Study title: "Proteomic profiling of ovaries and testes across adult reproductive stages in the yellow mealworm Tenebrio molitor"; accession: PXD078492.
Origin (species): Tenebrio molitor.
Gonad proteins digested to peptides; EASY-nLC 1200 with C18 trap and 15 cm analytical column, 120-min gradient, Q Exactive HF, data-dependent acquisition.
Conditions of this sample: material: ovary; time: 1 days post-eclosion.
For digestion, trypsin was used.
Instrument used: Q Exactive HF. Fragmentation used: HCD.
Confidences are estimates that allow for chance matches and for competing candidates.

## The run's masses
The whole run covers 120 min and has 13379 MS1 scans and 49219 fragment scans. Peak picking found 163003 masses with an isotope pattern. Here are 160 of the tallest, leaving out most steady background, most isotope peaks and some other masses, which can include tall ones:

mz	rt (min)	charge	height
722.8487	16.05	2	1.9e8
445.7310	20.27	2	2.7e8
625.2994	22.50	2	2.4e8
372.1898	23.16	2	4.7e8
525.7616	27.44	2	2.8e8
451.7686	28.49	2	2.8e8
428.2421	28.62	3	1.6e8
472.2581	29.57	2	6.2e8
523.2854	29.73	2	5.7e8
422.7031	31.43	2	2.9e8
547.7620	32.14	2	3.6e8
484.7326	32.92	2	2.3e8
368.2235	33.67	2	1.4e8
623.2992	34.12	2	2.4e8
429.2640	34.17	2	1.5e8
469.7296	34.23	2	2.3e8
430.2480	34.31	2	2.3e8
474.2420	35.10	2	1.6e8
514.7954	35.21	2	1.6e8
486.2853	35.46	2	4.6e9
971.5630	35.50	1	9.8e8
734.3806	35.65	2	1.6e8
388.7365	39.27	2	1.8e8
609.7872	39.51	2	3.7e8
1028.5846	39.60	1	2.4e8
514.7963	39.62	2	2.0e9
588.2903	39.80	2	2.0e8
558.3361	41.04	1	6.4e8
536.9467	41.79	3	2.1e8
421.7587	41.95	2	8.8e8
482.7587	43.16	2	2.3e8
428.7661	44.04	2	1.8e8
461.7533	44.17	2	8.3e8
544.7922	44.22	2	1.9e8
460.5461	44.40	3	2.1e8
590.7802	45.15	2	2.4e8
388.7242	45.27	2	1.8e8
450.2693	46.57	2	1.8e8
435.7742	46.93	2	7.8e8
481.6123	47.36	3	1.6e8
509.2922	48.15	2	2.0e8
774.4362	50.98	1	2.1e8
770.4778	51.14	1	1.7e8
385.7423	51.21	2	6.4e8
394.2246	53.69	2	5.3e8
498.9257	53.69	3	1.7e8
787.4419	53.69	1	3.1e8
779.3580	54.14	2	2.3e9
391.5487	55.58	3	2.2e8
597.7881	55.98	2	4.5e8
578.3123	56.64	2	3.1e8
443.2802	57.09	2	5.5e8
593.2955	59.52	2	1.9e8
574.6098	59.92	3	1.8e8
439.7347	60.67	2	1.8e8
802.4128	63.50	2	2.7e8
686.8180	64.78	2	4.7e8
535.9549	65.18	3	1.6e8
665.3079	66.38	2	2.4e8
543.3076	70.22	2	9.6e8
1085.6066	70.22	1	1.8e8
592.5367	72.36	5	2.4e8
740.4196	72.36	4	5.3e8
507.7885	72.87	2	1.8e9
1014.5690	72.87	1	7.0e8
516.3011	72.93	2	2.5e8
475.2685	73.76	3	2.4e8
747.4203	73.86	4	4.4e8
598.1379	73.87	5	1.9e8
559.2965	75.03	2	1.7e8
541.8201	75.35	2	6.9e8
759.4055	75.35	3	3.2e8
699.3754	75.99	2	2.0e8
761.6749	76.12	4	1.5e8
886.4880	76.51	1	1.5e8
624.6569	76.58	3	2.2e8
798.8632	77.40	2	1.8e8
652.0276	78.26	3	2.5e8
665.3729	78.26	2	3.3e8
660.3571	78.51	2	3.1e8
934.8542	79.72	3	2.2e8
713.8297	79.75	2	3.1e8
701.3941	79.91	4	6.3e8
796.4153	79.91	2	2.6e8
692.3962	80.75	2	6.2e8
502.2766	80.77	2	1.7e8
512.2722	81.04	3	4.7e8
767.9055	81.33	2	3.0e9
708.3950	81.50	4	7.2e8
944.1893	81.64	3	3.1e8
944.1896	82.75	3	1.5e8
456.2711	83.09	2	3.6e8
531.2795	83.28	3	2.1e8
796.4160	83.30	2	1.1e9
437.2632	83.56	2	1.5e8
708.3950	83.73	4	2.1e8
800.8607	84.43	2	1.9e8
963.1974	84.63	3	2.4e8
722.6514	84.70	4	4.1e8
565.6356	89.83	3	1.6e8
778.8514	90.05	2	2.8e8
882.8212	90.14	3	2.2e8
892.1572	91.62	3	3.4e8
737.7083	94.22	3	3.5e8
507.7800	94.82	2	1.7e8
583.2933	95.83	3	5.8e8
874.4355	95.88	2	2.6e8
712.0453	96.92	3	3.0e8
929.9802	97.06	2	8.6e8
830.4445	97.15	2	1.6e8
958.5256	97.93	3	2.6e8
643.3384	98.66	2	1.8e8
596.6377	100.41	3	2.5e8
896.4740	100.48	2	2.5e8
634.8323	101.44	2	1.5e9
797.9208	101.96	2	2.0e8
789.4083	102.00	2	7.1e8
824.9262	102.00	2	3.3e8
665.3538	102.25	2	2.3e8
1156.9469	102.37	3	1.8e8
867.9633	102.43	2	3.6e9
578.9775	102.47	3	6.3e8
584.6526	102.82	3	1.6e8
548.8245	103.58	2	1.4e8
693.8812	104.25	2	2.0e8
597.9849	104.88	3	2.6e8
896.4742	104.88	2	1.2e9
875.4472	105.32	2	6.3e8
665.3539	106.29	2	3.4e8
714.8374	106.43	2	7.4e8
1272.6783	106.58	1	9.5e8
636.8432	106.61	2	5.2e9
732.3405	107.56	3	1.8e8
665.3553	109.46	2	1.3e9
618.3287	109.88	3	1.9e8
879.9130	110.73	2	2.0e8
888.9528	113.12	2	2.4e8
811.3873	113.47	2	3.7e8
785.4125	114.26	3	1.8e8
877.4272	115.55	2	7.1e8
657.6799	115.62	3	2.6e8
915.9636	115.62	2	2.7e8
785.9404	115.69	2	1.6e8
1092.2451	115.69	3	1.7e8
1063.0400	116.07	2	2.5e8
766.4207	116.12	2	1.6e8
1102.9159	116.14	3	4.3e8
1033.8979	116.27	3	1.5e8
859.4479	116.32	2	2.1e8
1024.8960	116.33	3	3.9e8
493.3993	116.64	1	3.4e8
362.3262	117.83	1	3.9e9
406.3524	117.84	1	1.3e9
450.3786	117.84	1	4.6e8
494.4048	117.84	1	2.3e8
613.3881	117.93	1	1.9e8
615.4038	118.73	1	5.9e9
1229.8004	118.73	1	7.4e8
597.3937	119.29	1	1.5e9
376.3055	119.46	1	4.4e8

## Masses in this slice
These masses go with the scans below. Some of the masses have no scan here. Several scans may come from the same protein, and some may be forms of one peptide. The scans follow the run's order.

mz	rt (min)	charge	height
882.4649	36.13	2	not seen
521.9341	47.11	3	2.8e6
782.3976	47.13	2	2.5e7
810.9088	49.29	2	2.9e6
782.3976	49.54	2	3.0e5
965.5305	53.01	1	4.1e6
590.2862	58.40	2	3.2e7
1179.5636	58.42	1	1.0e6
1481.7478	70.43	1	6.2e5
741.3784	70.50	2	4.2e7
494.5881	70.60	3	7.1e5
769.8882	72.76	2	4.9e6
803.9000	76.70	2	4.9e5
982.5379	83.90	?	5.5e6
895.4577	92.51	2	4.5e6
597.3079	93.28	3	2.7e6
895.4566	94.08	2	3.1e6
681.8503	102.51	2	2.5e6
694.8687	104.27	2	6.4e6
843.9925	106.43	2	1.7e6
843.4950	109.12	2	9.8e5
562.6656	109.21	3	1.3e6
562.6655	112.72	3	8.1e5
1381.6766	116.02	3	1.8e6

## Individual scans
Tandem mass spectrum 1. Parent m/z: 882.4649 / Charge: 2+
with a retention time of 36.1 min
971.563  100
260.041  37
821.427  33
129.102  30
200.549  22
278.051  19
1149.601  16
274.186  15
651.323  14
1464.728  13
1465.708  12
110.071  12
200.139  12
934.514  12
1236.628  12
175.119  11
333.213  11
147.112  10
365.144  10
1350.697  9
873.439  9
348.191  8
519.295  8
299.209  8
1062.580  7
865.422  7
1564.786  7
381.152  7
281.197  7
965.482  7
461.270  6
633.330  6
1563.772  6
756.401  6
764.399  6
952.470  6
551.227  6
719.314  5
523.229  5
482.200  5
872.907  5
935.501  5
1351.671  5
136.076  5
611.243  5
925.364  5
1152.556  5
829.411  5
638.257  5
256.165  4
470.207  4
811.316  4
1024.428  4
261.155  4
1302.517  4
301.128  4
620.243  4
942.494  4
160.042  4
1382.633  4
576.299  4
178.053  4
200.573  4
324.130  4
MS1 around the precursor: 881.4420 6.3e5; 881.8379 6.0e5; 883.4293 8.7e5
Assignment: AKVNNSSQIGLGYQQR picked at isotope +1, near certain, 99%
Source protein: Voltage-dependent anion-selective channel (GEV33_012899, A0A8J6H801)
Labelled peaks: 136.08 imm. Y, 175.12 y1, 200.14 b2, 281.20 b3-H2O, 299.21 b3, 651.32 y5, 764.40 y6, 821.43 y7, 829.41 b8, 873.44 prec-NH3++, 934.51 y8, 942.49 b9, 1062.58 y9, 1149.60 y10, 1236.63 y11, 1350.70 y12, 1464.73 y13, 1563.77 y14, 1564.79 y14 13C

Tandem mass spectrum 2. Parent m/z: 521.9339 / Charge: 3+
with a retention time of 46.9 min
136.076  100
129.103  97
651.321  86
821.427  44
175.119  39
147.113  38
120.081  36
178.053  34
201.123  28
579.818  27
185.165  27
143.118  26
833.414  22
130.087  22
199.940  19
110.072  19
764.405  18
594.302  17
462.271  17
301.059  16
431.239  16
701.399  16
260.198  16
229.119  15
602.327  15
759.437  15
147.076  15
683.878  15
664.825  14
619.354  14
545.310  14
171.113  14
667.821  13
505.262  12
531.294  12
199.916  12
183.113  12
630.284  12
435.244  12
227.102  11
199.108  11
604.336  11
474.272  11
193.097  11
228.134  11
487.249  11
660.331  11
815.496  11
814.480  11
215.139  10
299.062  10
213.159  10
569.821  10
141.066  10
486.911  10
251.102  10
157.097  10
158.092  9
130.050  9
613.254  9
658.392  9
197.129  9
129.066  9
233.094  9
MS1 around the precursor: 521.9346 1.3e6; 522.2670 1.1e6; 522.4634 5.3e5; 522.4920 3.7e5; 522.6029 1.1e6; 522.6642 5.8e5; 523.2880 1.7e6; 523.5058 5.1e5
Assignment: VNNSSQIGLGYQQR, near certain, 99%
Source protein: Voltage-dependent anion-selective channel (GEV33_012899, A0A8J6H801)
Labelled peaks: 136.08 imm. Y, 158.09 y1-NH3, 175.12 y1, 228.13 internal GLG, 431.24 y3, 594.30 y4, 613.25 b6-NH3, 630.28 b6, 651.32 y5, 764.41 y6, 821.43 y7

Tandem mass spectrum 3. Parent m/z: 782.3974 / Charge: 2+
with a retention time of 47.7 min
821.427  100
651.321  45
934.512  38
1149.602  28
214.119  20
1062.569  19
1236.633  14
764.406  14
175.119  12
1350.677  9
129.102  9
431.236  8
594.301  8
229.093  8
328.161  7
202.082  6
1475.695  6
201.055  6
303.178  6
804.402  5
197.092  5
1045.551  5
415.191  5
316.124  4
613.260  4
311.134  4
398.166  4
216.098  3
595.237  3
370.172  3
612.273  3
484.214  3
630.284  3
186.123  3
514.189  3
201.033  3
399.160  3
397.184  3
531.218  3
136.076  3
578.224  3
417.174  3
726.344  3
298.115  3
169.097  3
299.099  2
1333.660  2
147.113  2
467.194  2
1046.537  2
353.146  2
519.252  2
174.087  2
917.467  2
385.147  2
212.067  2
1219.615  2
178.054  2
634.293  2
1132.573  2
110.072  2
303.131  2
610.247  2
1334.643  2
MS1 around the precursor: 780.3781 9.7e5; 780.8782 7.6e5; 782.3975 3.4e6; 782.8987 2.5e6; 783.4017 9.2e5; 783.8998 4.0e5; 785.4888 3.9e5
Same neutral mass as scan 2, at another charge. Shared peaks include scan 2's b6, y1, y3, y4, y5, y6 and y7.
Assignment: VNNSSQIGLGYQQR, near certain, 99%
Source protein: Voltage-dependent anion-selective channel (GEV33_012899, A0A8J6H801)
Labelled peaks: 136.08 imm. Y, 174.09 internal NS-CO, 175.12 y1, 186.12 a2, 197.09 b2-NH3, 202.08 internal NS, 214.12 b2, 216.10 internal SQ, 229.09 internal NN, 298.12 internal NNS-H2O, 303.13 internal SSQ, 303.18 y2, 311.13 b3-NH3, 316.12 internal NNS, 328.16 b3, 397.18 b4-H2O, 398.17 b4-NH3, 415.19 b4, 417.17 internal NSSQ, 431.24 y3, 484.21 b5-H2O, 594.30 y4, 612.27 b6-H2O, 613.26 b6-NH3, 630.28 b6, 634.29 y5-NH3, 651.32 y5, 726.34 b7-NH3, 764.41 y6, 804.40 y7-NH3, 821.43 y7, 934.51 y8, 1045.55 y9-NH3, 1062.57 y9, 1132.57 y10-NH3, 1149.60 y10, 1219.62 y11-NH3, 1236.63 y11, 1333.66 y12-NH3, 1350.68 y12

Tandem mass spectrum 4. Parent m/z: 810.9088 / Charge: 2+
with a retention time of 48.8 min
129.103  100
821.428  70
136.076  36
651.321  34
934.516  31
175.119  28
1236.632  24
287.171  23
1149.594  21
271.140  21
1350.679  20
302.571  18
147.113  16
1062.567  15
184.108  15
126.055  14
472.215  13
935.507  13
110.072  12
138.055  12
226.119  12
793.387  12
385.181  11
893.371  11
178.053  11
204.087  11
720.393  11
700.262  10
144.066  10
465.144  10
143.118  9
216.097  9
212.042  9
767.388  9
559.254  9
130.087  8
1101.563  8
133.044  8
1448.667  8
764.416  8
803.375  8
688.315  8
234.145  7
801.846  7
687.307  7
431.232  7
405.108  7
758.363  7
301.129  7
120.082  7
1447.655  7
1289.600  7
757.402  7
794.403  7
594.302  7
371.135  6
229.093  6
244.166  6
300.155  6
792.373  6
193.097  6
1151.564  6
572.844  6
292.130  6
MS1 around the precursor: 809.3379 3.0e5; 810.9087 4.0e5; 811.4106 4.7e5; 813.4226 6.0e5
Compared with scan 3, this peptide measures about 57.02 Da heavier. Shared peaks include scan 3's y5, y6, y7, y8, y9, y10, y11 and y12. Shifted by that mass: that scan's b2 to 271.14, b3 to 385.18, b4 to 472.22, b6 to 687.31.
Assignment: [+57.0215]-VNNSSQIGLGYQQR, likely, 70%
Source protein: Voltage-dependent anion-selective channel (GEV33_012899, A0A8J6H801), if the peptide is right
Labelled peaks: 129.10 a1, 136.08 imm. Y, 175.12 y1, 216.10 internal SQ, 229.09 internal NN, 271.14 b2, 292.13 internal YQ, 385.18 b3, 431.23 y3, 472.22 b4, 559.25 b5, 594.30 y4, 651.32 y5, 687.31 b6, 764.42 y6, 821.43 y7, 934.52 y8, 1062.57 y9, 1149.59 y10, 1236.63 y11, 1350.68 y12

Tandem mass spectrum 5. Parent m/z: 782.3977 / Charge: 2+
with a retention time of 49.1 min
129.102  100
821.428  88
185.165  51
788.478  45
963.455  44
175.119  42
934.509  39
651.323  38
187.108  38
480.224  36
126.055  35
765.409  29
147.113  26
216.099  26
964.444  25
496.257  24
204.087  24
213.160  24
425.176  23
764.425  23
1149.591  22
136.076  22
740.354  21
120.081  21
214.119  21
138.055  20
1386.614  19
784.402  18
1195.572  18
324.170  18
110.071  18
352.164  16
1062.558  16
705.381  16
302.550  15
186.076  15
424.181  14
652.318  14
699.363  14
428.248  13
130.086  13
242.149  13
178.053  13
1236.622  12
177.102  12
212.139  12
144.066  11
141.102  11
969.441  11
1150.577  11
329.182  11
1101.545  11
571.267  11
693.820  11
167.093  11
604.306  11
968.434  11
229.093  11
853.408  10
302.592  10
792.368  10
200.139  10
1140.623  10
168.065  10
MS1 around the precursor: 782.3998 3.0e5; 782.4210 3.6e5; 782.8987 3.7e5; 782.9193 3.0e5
Same precursor as scan 3. Recurring here: scan 3's b2, y1, y5, y7, y8, y9, y10 and y11.
Assignment: VNNSSQIGLGYQQR, near certain, 99%
Source protein: Voltage-dependent anion-selective channel (GEV33_012899, A0A8J6H801)
Labelled peaks: 136.08 imm. Y, 175.12 y1, 214.12 b2, 329.18 internal SQI, 651.32 y5, 821.43 y7, 934.51 y8, 1062.56 y9, 1149.59 y10, 1236.62 y11

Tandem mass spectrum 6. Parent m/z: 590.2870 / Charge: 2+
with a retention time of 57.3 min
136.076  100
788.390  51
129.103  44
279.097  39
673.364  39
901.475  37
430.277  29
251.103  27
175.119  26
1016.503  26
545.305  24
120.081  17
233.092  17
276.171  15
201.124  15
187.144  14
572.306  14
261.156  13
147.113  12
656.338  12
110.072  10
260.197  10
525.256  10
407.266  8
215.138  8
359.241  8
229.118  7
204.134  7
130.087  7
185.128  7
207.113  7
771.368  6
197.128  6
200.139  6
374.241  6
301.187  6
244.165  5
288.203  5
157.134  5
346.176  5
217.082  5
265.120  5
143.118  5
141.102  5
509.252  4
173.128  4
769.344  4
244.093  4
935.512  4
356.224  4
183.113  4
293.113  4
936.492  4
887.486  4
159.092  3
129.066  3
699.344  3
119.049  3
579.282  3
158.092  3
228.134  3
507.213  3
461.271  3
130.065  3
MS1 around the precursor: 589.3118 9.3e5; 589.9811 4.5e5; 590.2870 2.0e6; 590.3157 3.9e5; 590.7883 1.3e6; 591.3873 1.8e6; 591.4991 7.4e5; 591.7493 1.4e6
Assignment: YDLDQDAAIR, near certain, 99%
Source protein: Voltage-dependent anion-selective channel (GEV33_012899, A0A8J6H801)
Labelled peaks: 136.08 imm. Y, 157.13 internal AI-CO, 158.09 y1-NH3, 175.12 y1, 185.13 internal AI, 201.12 internal DL-CO, 229.12 internal DL, 244.09 internal DQ, 251.10 a2, 279.10 b2, 288.20 y2, 359.24 y3, 430.28 y4, 507.21 b4, 545.31 y5, 656.34 y6-NH3, 673.36 y6, 771.37 y7-NH3, 788.39 y7, 901.48 y8, 1016.50 y9

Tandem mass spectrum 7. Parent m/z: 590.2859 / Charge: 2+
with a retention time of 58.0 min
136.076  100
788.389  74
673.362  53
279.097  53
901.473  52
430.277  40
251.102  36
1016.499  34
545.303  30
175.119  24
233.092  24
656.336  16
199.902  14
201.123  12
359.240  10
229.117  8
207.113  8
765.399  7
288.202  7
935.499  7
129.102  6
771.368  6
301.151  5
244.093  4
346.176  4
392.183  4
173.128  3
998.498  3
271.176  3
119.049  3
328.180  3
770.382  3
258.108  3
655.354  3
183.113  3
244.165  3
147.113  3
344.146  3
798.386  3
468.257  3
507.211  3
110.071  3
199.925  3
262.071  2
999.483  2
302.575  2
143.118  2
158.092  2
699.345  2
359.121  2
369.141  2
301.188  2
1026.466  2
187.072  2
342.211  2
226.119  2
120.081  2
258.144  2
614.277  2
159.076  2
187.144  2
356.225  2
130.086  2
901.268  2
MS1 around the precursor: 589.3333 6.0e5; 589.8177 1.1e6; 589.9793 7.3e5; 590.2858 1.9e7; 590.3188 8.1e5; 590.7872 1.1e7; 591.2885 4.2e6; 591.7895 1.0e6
The same precursor as scan 6. Shared peaks include that scan's y2, y3, y4, y5, y6, y7, y8 and y9.
Assignment: YDLDQDAAIR, near certain, 99%
Source protein: Voltage-dependent anion-selective channel (GEV33_012899, A0A8J6H801)
Labelled peaks: 136.08 imm. Y, 158.09 y1-NH3, 159.08 internal DA-CO, 175.12 y1, 187.07 internal DA, 201.12 internal DL-CO, 229.12 internal DL, 244.09 internal DQ, 251.10 a2, 258.11 internal DAA, 271.18 y2-NH3, 279.10 b2, 288.20 y2, 328.18 y6-H2O++, 342.21 y3-NH3, 344.15 internal DLD, 359.12 internal DQD, 359.24 y3, 392.18 b3, 430.28 y4, 507.21 b4, 545.30 y5, 655.35 y6-H2O, 656.34 y6-NH3, 673.36 y6, 770.38 y7-H2O, 771.37 y7-NH3, 788.39 y7, 901.47 y8, 998.50 y9-H2O, 1016.50 y9

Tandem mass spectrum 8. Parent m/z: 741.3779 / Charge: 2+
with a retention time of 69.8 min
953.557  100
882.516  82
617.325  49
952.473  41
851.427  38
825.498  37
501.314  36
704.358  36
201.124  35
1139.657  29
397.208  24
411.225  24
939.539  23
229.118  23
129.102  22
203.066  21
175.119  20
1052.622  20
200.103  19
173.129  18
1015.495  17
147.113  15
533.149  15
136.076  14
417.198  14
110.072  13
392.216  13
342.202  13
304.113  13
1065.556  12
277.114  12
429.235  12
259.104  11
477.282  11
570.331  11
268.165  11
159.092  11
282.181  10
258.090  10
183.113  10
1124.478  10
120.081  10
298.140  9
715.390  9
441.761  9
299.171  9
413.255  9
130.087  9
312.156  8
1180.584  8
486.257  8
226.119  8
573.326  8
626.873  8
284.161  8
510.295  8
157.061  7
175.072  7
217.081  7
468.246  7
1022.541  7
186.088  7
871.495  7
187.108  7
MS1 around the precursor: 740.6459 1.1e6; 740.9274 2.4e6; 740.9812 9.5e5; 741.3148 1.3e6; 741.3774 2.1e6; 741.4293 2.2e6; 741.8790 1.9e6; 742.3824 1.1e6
Assignment: LSTDLTFSPQTGSK, near certain, 99%
Source protein: Voltage-dependent anion-selective channel (GEV33_012899, A0A8J6H801)
Labelled peaks: 120.08 imm. F, 129.10 y1-H2O, 130.09 y1-NH3, 147.11 y1, 173.13 a2, 183.11 b2-H2O, 201.12 b2, 284.16 b3-H2O, 304.11 internal STD, 392.22 y4, 417.20 b4, 617.33 y6, 704.36 y7, 851.43 y8, 952.47 y9, 1065.56 y10, 1180.58 y11

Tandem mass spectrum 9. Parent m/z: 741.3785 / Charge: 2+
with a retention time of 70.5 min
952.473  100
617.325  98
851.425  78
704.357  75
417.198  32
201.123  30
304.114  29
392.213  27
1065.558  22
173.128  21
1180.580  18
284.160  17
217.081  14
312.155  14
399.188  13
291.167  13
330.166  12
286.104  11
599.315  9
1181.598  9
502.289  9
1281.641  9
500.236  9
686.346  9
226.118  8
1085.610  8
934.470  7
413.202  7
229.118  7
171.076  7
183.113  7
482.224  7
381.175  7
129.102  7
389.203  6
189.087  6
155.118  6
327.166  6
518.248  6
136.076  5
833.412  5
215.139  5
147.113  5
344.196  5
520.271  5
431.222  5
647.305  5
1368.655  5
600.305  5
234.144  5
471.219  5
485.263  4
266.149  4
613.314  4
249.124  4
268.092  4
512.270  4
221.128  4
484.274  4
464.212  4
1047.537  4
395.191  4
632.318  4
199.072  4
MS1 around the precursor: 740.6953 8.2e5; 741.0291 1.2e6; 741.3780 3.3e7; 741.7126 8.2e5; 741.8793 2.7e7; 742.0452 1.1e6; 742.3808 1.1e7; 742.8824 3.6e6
The same precursor as scan 8. Shared peaks include that scan's y1, y4, y6, y7, y8, y9, y10 and y11.
Assignment: LSTDLTFSPQTGSK, near certain, 99%
Source protein: Voltage-dependent anion-selective channel (GEV33_012899, A0A8J6H801)
Labelled peaks: 129.10 y1-H2O, 147.11 y1, 171.08 internal ST-H2O, 173.13 a2, 183.11 b2-H2O, 189.09 internal ST, 199.07 internal TD-H2O, 201.12 b2, 215.14 internal LT, 217.08 internal TD, 221.13 internal TF-CO, 226.12 internal PQ, 229.12 internal DL, 234.14 y2, 249.12 internal TF, 284.16 b3-H2O, 286.10 internal STD-H2O, 291.17 y3, 304.11 internal STD, 312.16 internal TDL-H2O, 327.17 internal PQT, 330.17 internal TDL, 389.20 a4, 392.21 y4, 399.19 b4-H2O, 417.20 b4, 471.22 internal PQTGS, 512.27 b5-H2O, 520.27 y5, 599.32 y6-H2O, 600.31 y6-NH3, 613.31 b6-H2O, 617.33 y6, 632.32 y12-H2O++, 686.35 y7-H2O, 704.36 y7, 833.41 y8-H2O, 851.43 y8, 934.47 y9-H2O, 952.47 y9, 1047.54 y10-H2O, 1065.56 y10, 1180.58 y11, 1281.64 y12, 1368.66 y13

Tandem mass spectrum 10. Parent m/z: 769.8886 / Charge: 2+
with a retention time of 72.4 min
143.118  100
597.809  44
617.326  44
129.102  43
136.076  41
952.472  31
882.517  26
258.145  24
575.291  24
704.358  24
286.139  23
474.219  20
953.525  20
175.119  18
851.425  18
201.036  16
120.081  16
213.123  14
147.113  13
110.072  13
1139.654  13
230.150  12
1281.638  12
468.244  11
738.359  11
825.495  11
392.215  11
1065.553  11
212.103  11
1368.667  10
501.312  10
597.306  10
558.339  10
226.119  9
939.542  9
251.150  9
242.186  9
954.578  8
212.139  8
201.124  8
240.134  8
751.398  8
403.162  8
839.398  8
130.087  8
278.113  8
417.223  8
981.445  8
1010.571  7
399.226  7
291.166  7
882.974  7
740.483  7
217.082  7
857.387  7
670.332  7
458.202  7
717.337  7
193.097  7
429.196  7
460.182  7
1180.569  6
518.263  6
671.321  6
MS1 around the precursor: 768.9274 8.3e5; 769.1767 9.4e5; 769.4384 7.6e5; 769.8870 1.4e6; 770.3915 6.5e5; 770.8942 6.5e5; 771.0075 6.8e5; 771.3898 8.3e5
Compared with scan 9, this peptide measures about 57.02 Da heavier. Shared peaks include that scan's y4, y6, y7, y8, y9, y10, y12 and y13. Moved by the same mass: scan 9's b2 to 258.15, b4 to 474.22.
Assignment: [+57.0215]-LSTDLTFSPQTGSK, very likely, 85%
Source protein: Voltage-dependent anion-selective channel (GEV33_012899, A0A8J6H801)
Labelled peaks: 120.08 imm. F, 129.10 y1-H2O, 130.09 y1-NH3, 143.12 a1, 147.11 y1, 217.08 internal TD, 226.12 internal PQ, 230.15 a2, 240.13 b2-H2O, 258.15 b2, 291.17 y3, 392.22 y4, 474.22 b4, 617.33 y6, 704.36 y7, 851.43 y8, 952.47 y9, 1065.55 y10, 1281.64 y12, 1368.67 y13

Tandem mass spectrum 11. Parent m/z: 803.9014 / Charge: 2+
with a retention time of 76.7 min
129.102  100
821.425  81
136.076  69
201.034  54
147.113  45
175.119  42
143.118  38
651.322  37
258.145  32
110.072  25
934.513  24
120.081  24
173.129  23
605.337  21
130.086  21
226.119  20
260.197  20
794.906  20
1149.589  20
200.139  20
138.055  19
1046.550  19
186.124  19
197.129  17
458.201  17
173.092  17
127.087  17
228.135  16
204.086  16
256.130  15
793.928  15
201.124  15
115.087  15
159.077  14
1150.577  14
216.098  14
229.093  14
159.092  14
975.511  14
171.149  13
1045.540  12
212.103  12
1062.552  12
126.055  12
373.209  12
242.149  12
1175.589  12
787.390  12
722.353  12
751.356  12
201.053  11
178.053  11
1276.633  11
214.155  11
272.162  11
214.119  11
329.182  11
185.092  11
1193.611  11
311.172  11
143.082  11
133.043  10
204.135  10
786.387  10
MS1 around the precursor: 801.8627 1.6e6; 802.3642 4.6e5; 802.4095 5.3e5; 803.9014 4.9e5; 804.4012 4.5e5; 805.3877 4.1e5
Relative to scan 5, the neutral mass is about 43.01 Da heavier. Recurring here: that scan's y1, y5, y7, y8 and y10.
Assignment: [+43.0058]-VNNSSQIGLGYQQR, likely, 70%
Source protein: Voltage-dependent anion-selective channel (GEV33_012899, A0A8J6H801), if the peptide is right
Labelled peaks: 115.09 a1, 136.08 imm. Y, 143.08 b1, 175.12 y1, 228.14 internal GLG, 311.17 internal SQI-H2O, 329.18 internal SQI, 458.20 b4, 651.32 y5, 786.39 b7, 794.91 prec-H2O++, 821.43 y7, 934.51 y8, 1045.54 y9-NH3, 1149.59 y10

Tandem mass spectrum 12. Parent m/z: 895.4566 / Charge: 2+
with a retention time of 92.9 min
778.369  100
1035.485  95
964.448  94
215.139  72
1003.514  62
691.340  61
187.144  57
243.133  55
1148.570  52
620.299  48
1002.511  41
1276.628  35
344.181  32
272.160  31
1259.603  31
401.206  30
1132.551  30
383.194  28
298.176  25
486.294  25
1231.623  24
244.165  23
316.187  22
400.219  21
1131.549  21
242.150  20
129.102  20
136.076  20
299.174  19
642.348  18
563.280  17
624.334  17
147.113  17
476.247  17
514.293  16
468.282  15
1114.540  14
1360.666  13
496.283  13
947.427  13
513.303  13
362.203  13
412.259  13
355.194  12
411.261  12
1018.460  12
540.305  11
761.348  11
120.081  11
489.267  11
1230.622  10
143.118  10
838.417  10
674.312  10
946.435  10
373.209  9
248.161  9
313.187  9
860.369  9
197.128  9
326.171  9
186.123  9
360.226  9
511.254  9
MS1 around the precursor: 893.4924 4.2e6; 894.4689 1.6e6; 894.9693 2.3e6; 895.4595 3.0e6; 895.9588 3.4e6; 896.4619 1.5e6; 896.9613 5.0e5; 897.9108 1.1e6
Assignment: LETGIQLAWSAGSNNTK, near certain, 99%
Source protein: Voltage-dependent anion-selective channel (GEV33_012899, A0A8J6H801)
Labelled peaks: 129.10 y1-H2O, 147.11 y1, 215.14 a2, 242.15 internal IQ, 243.13 b2, 248.16 y2, 272.16 internal TGI, 299.17 internal GIQ, 313.19 internal QLA, 316.19 a3, 326.17 b3-H2O, 344.18 b3, 362.20 y3, 373.21 a4, 383.19 b4-H2O, 400.22 internal TGIQ, 401.21 b4, 412.26 internal GIQL, 476.25 y4, 563.28 y5, 620.30 y6, 624.33 b6-H2O, 642.35 b6, 674.31 y7-NH3, 691.34 y7, 761.35 y8-NH3, 778.37 y8, 946.44 y9-H2O, 947.43 y9-NH3, 964.45 y9, 1018.46 y10-NH3, 1035.49 y10, 1131.55 y11-NH3, 1148.57 y11, 1259.60 y12-NH3, 1276.63 y12

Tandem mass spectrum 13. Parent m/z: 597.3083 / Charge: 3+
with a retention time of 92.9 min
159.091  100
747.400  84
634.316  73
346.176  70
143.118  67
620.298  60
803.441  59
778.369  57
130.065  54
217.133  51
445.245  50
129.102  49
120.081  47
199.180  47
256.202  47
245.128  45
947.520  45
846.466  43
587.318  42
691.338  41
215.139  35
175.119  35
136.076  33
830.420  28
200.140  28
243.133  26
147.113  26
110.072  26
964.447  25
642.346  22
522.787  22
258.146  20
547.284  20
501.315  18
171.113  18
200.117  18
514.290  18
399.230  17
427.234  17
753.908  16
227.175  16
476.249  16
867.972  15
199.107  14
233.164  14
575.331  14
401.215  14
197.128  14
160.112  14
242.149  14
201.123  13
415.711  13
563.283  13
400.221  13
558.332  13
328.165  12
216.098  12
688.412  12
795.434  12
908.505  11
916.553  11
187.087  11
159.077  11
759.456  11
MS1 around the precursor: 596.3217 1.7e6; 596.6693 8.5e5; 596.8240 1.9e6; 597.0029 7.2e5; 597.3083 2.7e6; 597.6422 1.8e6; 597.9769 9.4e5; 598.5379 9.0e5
The same neutral mass as scan 12, in a different charge state and at about the same time. Shared peaks include that scan's b6, y1, y4, y5, y6, y7, y8 and y9.
Assignment: LETGIQLAWSAGSNNTK, near certain, 99%
Source protein: Voltage-dependent anion-selective channel (GEV33_012899, A0A8J6H801)
Labelled peaks: 129.10 y1-H2O, 147.11 y1, 159.09 imm. W, 215.14 a2, 216.10 internal SAG, 243.13 b2, 346.18 y7++, 400.22 internal TGIQ, 476.25 y4, 514.29 b5, 563.28 y5, 620.30 y6, 642.35 b6, 691.34 y7, 778.37 y8, 964.45 y9

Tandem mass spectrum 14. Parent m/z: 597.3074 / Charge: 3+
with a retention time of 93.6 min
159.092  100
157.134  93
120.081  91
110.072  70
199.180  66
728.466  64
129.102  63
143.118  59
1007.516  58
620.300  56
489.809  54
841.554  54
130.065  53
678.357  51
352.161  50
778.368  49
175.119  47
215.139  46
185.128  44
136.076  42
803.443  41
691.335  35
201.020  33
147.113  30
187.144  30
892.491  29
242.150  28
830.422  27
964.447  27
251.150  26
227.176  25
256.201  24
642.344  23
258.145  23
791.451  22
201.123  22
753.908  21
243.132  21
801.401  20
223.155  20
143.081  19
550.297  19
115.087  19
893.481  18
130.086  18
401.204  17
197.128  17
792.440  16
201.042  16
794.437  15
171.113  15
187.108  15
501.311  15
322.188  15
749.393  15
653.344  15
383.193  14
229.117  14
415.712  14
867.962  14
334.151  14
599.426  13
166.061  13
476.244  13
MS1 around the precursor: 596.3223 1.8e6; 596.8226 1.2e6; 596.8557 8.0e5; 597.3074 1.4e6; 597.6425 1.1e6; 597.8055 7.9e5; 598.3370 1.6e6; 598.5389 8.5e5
The same neutral mass as scan 12, at another charge. Recurring here: scan 12's b4, b6, y1, y4, y6, y7, y8 and y9.
Assignment: LETGIQLAWSAGSNNTK, near certain, 99%
Source protein: Voltage-dependent anion-selective channel (GEV33_012899, A0A8J6H801)
Labelled peaks: 129.10 y1-H2O, 130.09 y1-NH3, 147.11 y1, 159.09 imm. W, 215.14 a2, 243.13 b2, 383.19 b4-H2O, 401.20 b4, 476.24 y4, 620.30 y6, 642.34 b6, 691.34 y7, 778.37 y8, 964.45 y9

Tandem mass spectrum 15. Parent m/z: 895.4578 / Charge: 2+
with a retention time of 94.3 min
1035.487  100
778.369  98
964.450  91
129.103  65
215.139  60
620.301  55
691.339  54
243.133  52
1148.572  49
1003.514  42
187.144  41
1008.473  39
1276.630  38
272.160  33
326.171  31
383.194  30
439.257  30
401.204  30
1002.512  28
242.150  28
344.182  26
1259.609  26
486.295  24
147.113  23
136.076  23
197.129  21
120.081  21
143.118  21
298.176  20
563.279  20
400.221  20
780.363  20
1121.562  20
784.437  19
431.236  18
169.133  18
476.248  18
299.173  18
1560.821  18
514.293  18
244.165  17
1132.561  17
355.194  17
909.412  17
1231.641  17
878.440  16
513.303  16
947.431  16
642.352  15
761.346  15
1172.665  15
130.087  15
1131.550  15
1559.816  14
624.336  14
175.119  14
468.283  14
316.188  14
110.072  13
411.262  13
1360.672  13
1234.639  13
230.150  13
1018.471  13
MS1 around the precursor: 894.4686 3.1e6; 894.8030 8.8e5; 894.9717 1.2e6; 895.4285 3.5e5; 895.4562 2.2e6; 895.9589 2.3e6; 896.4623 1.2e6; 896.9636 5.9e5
The same neutral mass as scan 14, in a different charge state. The peaks in common include scan 14's b4, b6, y1, y4, y6, y7, y8 and y9.
Assignment: LETGIQLAWSAGSNNTK, near certain, 99%
Source protein: Voltage-dependent anion-selective channel (GEV33_012899, A0A8J6H801)
Labelled peaks: 129.10 y1-H2O, 130.09 y1-NH3, 147.11 y1, 215.14 a2, 230.15 y2-H2O, 242.15 internal IQ, 243.13 b2, 272.16 internal TGI, 299.17 internal GIQ, 316.19 a3, 326.17 b3-H2O, 344.18 b3, 383.19 b4-H2O, 400.22 internal TGIQ, 401.20 b4, 476.25 y4, 486.30 a5, 514.29 b5, 563.28 y5, 620.30 y6, 624.34 b6-H2O, 642.35 b6, 691.34 y7, 761.35 y8-NH3, 778.37 y8, 947.43 y9-NH3, 964.45 y9, 1035.49 y10, 1131.55 y11-NH3, 1132.56 y11-NH3 13C, 1148.57 y11, 1259.61 y12-NH3, 1276.63 y12

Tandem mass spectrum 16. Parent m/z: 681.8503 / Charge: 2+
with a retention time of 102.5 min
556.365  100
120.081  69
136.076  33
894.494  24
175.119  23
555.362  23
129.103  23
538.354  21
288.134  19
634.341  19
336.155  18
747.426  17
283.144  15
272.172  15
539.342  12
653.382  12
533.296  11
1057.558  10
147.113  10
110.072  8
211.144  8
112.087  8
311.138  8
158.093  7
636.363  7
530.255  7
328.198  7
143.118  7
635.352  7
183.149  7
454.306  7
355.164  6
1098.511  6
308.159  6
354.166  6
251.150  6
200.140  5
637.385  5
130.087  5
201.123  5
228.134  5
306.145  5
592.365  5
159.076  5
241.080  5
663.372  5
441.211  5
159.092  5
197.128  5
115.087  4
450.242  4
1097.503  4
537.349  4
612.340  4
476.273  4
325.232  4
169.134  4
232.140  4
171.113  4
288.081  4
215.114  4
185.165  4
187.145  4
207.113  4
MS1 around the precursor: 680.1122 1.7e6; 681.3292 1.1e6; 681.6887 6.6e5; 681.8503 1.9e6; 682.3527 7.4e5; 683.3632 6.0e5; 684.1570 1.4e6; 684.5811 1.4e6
Assignment: ASFYFLTGSLEK, near certain, 99%
Source protein: Multifunctional fusion protein (GEV33_003436, A0A8J6HSW8)
Labelled peaks: 120.08 imm. F, 129.10 y1-H2O, 130.09 y1-NH3, 136.08 imm. Y, 147.11 y1, 159.08 b2, 288.13 b3-H2O, 306.15 b3, 476.27 y4, 533.30 y5, 634.34 y6, 747.43 y7, 894.49 y8, 1057.56 y9

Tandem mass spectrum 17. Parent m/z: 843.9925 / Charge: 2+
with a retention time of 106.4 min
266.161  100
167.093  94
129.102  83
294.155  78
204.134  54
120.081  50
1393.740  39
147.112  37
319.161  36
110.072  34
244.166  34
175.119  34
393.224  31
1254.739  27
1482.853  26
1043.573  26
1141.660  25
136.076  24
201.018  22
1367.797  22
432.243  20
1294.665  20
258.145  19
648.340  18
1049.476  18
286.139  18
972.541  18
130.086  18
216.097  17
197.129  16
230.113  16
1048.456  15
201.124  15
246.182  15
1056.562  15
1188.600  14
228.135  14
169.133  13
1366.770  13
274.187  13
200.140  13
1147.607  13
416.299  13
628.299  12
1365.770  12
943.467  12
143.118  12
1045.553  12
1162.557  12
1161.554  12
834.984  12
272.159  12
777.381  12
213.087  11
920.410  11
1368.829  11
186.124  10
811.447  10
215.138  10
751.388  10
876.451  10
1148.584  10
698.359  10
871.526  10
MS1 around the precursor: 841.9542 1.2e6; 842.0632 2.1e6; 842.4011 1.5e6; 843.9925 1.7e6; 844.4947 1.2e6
Assignment: LREGVTLTLSALIDGK picked at isotope +1, likely, 80%
Source protein: Voltage-dependent anion-selective channel (GEV33_012899, A0A8J6H801), if the peptide is right
Labelled peaks: 129.10 y1-H2O, 130.09 y1-NH3, 147.11 y1, 186.12 y2-H2O, 204.13 y2, 319.16 y3, 432.24 y4, 834.98 prec-NH3++, 1141.66 b11, 1254.74 b12, 1482.85 b14

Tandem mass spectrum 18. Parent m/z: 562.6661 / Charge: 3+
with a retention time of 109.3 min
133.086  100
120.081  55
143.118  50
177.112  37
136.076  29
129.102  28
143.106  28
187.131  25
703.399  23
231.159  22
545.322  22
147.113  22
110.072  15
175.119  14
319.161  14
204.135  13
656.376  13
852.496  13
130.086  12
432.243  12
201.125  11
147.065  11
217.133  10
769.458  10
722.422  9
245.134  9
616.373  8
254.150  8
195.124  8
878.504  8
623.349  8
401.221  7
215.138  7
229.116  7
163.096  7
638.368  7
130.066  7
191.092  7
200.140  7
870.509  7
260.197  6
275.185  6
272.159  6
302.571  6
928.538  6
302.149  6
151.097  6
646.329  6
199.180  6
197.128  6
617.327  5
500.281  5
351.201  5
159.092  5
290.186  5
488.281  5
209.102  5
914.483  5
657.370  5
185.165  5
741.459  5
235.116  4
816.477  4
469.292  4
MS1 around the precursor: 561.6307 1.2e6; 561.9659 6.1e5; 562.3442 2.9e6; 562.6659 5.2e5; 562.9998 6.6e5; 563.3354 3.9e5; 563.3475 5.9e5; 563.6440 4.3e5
Assignment: LREGVTLTLSALIDGK, near certain, 99%
Source protein: Voltage-dependent anion-selective channel (GEV33_012899, A0A8J6H801)
Labelled peaks: 129.10 y1-H2O, 130.09 y1-NH3, 147.11 y1, 204.14 y2, 254.15 internal LSA-H2O, 272.16 internal LSA, 319.16 y3, 432.24 y4, 545.32 y5, 616.37 y6, 638.37 b6-H2O, 656.38 b6, 703.40 y7, 741.46 a7, 769.46 b7, 816.48 y8, 852.50 b8-H2O, 870.51 b8

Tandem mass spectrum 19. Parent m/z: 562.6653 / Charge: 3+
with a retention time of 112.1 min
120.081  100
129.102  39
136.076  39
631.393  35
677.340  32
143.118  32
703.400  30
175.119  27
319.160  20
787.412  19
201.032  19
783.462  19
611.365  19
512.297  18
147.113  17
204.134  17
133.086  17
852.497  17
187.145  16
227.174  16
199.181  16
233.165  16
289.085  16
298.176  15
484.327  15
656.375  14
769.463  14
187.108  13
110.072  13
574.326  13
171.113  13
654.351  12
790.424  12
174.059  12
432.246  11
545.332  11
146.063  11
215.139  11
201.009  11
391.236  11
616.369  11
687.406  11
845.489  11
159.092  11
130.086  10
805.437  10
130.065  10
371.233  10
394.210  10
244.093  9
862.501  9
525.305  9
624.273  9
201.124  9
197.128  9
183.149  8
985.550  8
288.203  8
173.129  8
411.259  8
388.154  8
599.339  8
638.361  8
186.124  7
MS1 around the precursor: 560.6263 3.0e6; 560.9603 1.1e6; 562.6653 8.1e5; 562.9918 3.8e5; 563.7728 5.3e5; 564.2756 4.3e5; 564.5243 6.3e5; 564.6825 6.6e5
Same precursor as scan 18, but 3 min later. Shared peaks include that scan's b7, y1, y2, y3, y4, y5, y6 and y7.
Assignment: LREGVTLTLSALIDGK, near certain, 99%
Source protein: Voltage-dependent anion-selective channel (GEV33_012899, A0A8J6H801)
Labelled peaks: 129.10 y1-H2O, 130.09 y1-NH3, 147.11 y1, 186.12 y2-H2O, 187.11 y2-NH3, 204.13 y2, 319.16 y3, 432.25 y4, 545.33 y5, 599.34 y6-NH3, 616.37 y6, 638.36 b6-H2O, 656.38 b6, 703.40 y7, 769.46 b7, 852.50 b8-H2O

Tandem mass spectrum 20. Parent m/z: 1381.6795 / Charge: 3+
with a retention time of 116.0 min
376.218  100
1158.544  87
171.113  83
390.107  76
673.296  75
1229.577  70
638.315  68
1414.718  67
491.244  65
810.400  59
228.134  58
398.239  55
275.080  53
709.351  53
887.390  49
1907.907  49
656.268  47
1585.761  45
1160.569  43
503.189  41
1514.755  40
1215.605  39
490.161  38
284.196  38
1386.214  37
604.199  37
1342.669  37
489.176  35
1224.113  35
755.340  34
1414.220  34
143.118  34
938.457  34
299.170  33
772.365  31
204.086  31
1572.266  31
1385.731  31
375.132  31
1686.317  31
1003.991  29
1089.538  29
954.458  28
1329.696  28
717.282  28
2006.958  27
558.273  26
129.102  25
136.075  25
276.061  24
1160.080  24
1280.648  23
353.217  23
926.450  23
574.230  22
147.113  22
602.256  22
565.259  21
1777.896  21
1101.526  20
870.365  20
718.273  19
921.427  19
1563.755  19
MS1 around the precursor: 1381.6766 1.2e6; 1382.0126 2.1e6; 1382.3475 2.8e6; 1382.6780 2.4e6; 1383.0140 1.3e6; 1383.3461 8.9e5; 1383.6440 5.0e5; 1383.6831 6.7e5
Assignment: VALNC[+57.0215]DVDLDSNGPLIQAAAVVGHQGWLAGYQTAFDTQK, near certain, 99%
Source protein: Voltage-dependent anion-selective channel (GEV33_012899, A0A8J6H801)
Labelled peaks: 129.10 y1-H2O, 136.08 imm. Y, 143.12 a2, 147.11 y1, 171.11 b2, 228.13 internal LN, 275.08 internal NC[+57.0215], 284.20 b3, 299.17 internal ALN, 375.13 internal C[+57.0215]DV, 376.22 y3, 390.11 internal NC[+57.0215]D, 398.24 b4, 489.18 internal NC[+57.0215]DV, 490.16 internal C[+57.0215]DVD, 491.24 y4, 503.19 internal LNC[+57.0215]D, 558.27 b5, 638.32 y5, 656.27 b6-NH3, 673.30 b6, 709.35 y6, 755.34 b7-NH3, 772.37 b7, 810.40 y7, 870.37 b8-NH3, 887.39 b8, 921.43 y8-NH3, 938.46 y8, 954.46 y17++, 1003.99 y18++, 1101.53 y9, 1158.54 y10, 1160.08 y22++, 1215.61 b24++, 1224.11 y23++, 1229.58 y11, 1280.65 y24++, 1342.67 y12, 1385.73 y26++, 1414.22 y27++, 1414.72 y27++ 13C, 1514.76 y29++, 1563.76 y30-NH3++, 1572.27 y30++, 1585.76 y14, 1686.32 y32++, 1907.91 y17, 2006.96 y18

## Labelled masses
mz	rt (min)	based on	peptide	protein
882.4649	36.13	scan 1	AKVNNSSQIGLGYQQR picked at isotope +1	Voltage-dependent anion-selective channel (A0A8J6H801)
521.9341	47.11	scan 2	VNNSSQIGLGYQQR	Voltage-dependent anion-selective channel (A0A8J6H801)
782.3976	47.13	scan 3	VNNSSQIGLGYQQR	Voltage-dependent anion-selective channel (A0A8J6H801)
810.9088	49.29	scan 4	[+57.0215]-VNNSSQIGLGYQQR (uncertain)	Voltage-dependent anion-selective channel (A0A8J6H801), if the peptide is right
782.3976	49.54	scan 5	VNNSSQIGLGYQQR	Voltage-dependent anion-selective channel (A0A8J6H801)
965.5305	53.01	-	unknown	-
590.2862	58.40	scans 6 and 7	YDLDQDAAIR	Voltage-dependent anion-selective channel (A0A8J6H801)
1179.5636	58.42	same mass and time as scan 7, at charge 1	YDLDQDAAIR	Voltage-dependent anion-selective channel (A0A8J6H801)
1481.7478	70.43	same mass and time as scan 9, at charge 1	LSTDLTFSPQTGSK	Voltage-dependent anion-selective channel (A0A8J6H801)
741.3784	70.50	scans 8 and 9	LSTDLTFSPQTGSK	Voltage-dependent anion-selective channel (A0A8J6H801)
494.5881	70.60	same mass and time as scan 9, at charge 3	LSTDLTFSPQTGSK	Voltage-dependent anion-selective channel (A0A8J6H801)
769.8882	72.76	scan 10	[+57.0215]-LSTDLTFSPQTGSK	Voltage-dependent anion-selective channel (A0A8J6H801)
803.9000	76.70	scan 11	[+43.0058]-VNNSSQIGLGYQQR (uncertain)	Voltage-dependent anion-selective channel (A0A8J6H801), if the peptide is right
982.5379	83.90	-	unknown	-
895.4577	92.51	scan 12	LETGIQLAWSAGSNNTK	Voltage-dependent anion-selective channel (A0A8J6H801)
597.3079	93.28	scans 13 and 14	LETGIQLAWSAGSNNTK	Voltage-dependent anion-selective channel (A0A8J6H801)
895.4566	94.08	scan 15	LETGIQLAWSAGSNNTK	Voltage-dependent anion-selective channel (A0A8J6H801)
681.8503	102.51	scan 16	ASFYFLTGSLEK	Multifunctional fusion protein (A0A8J6HSW8)
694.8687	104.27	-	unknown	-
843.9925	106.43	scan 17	LREGVTLTLSALIDGK picked at isotope +1 (uncertain)	Voltage-dependent anion-selective channel (A0A8J6H801), if the peptide is right
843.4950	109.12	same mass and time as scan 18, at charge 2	LREGVTLTLSALIDGK	Voltage-dependent anion-selective channel (A0A8J6H801)
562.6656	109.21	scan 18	LREGVTLTLSALIDGK	Voltage-dependent anion-selective channel (A0A8J6H801)
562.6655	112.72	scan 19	LREGVTLTLSALIDGK	Voltage-dependent anion-selective channel (A0A8J6H801)
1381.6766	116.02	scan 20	VALNC[+57.0215]DVDLDSNGPLIQAAAVVGHQGWLAGYQTAFDTQK	Voltage-dependent anion-selective channel (A0A8J6H801)

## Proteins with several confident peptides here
- Scans 1, 2, 3, 5, 6, 7, 8, 9, 10, 12, 13, 14, 15, 18, 19 and 20: 7 peptides of Voltage-dependent anion-selective channel (GEV33_012899, A0A8J6H801). These scans cover residues 217-230, 243-281, 325-341 and 348-389 of its 406 residues. Scans 4, 11 and 17 may belong here too.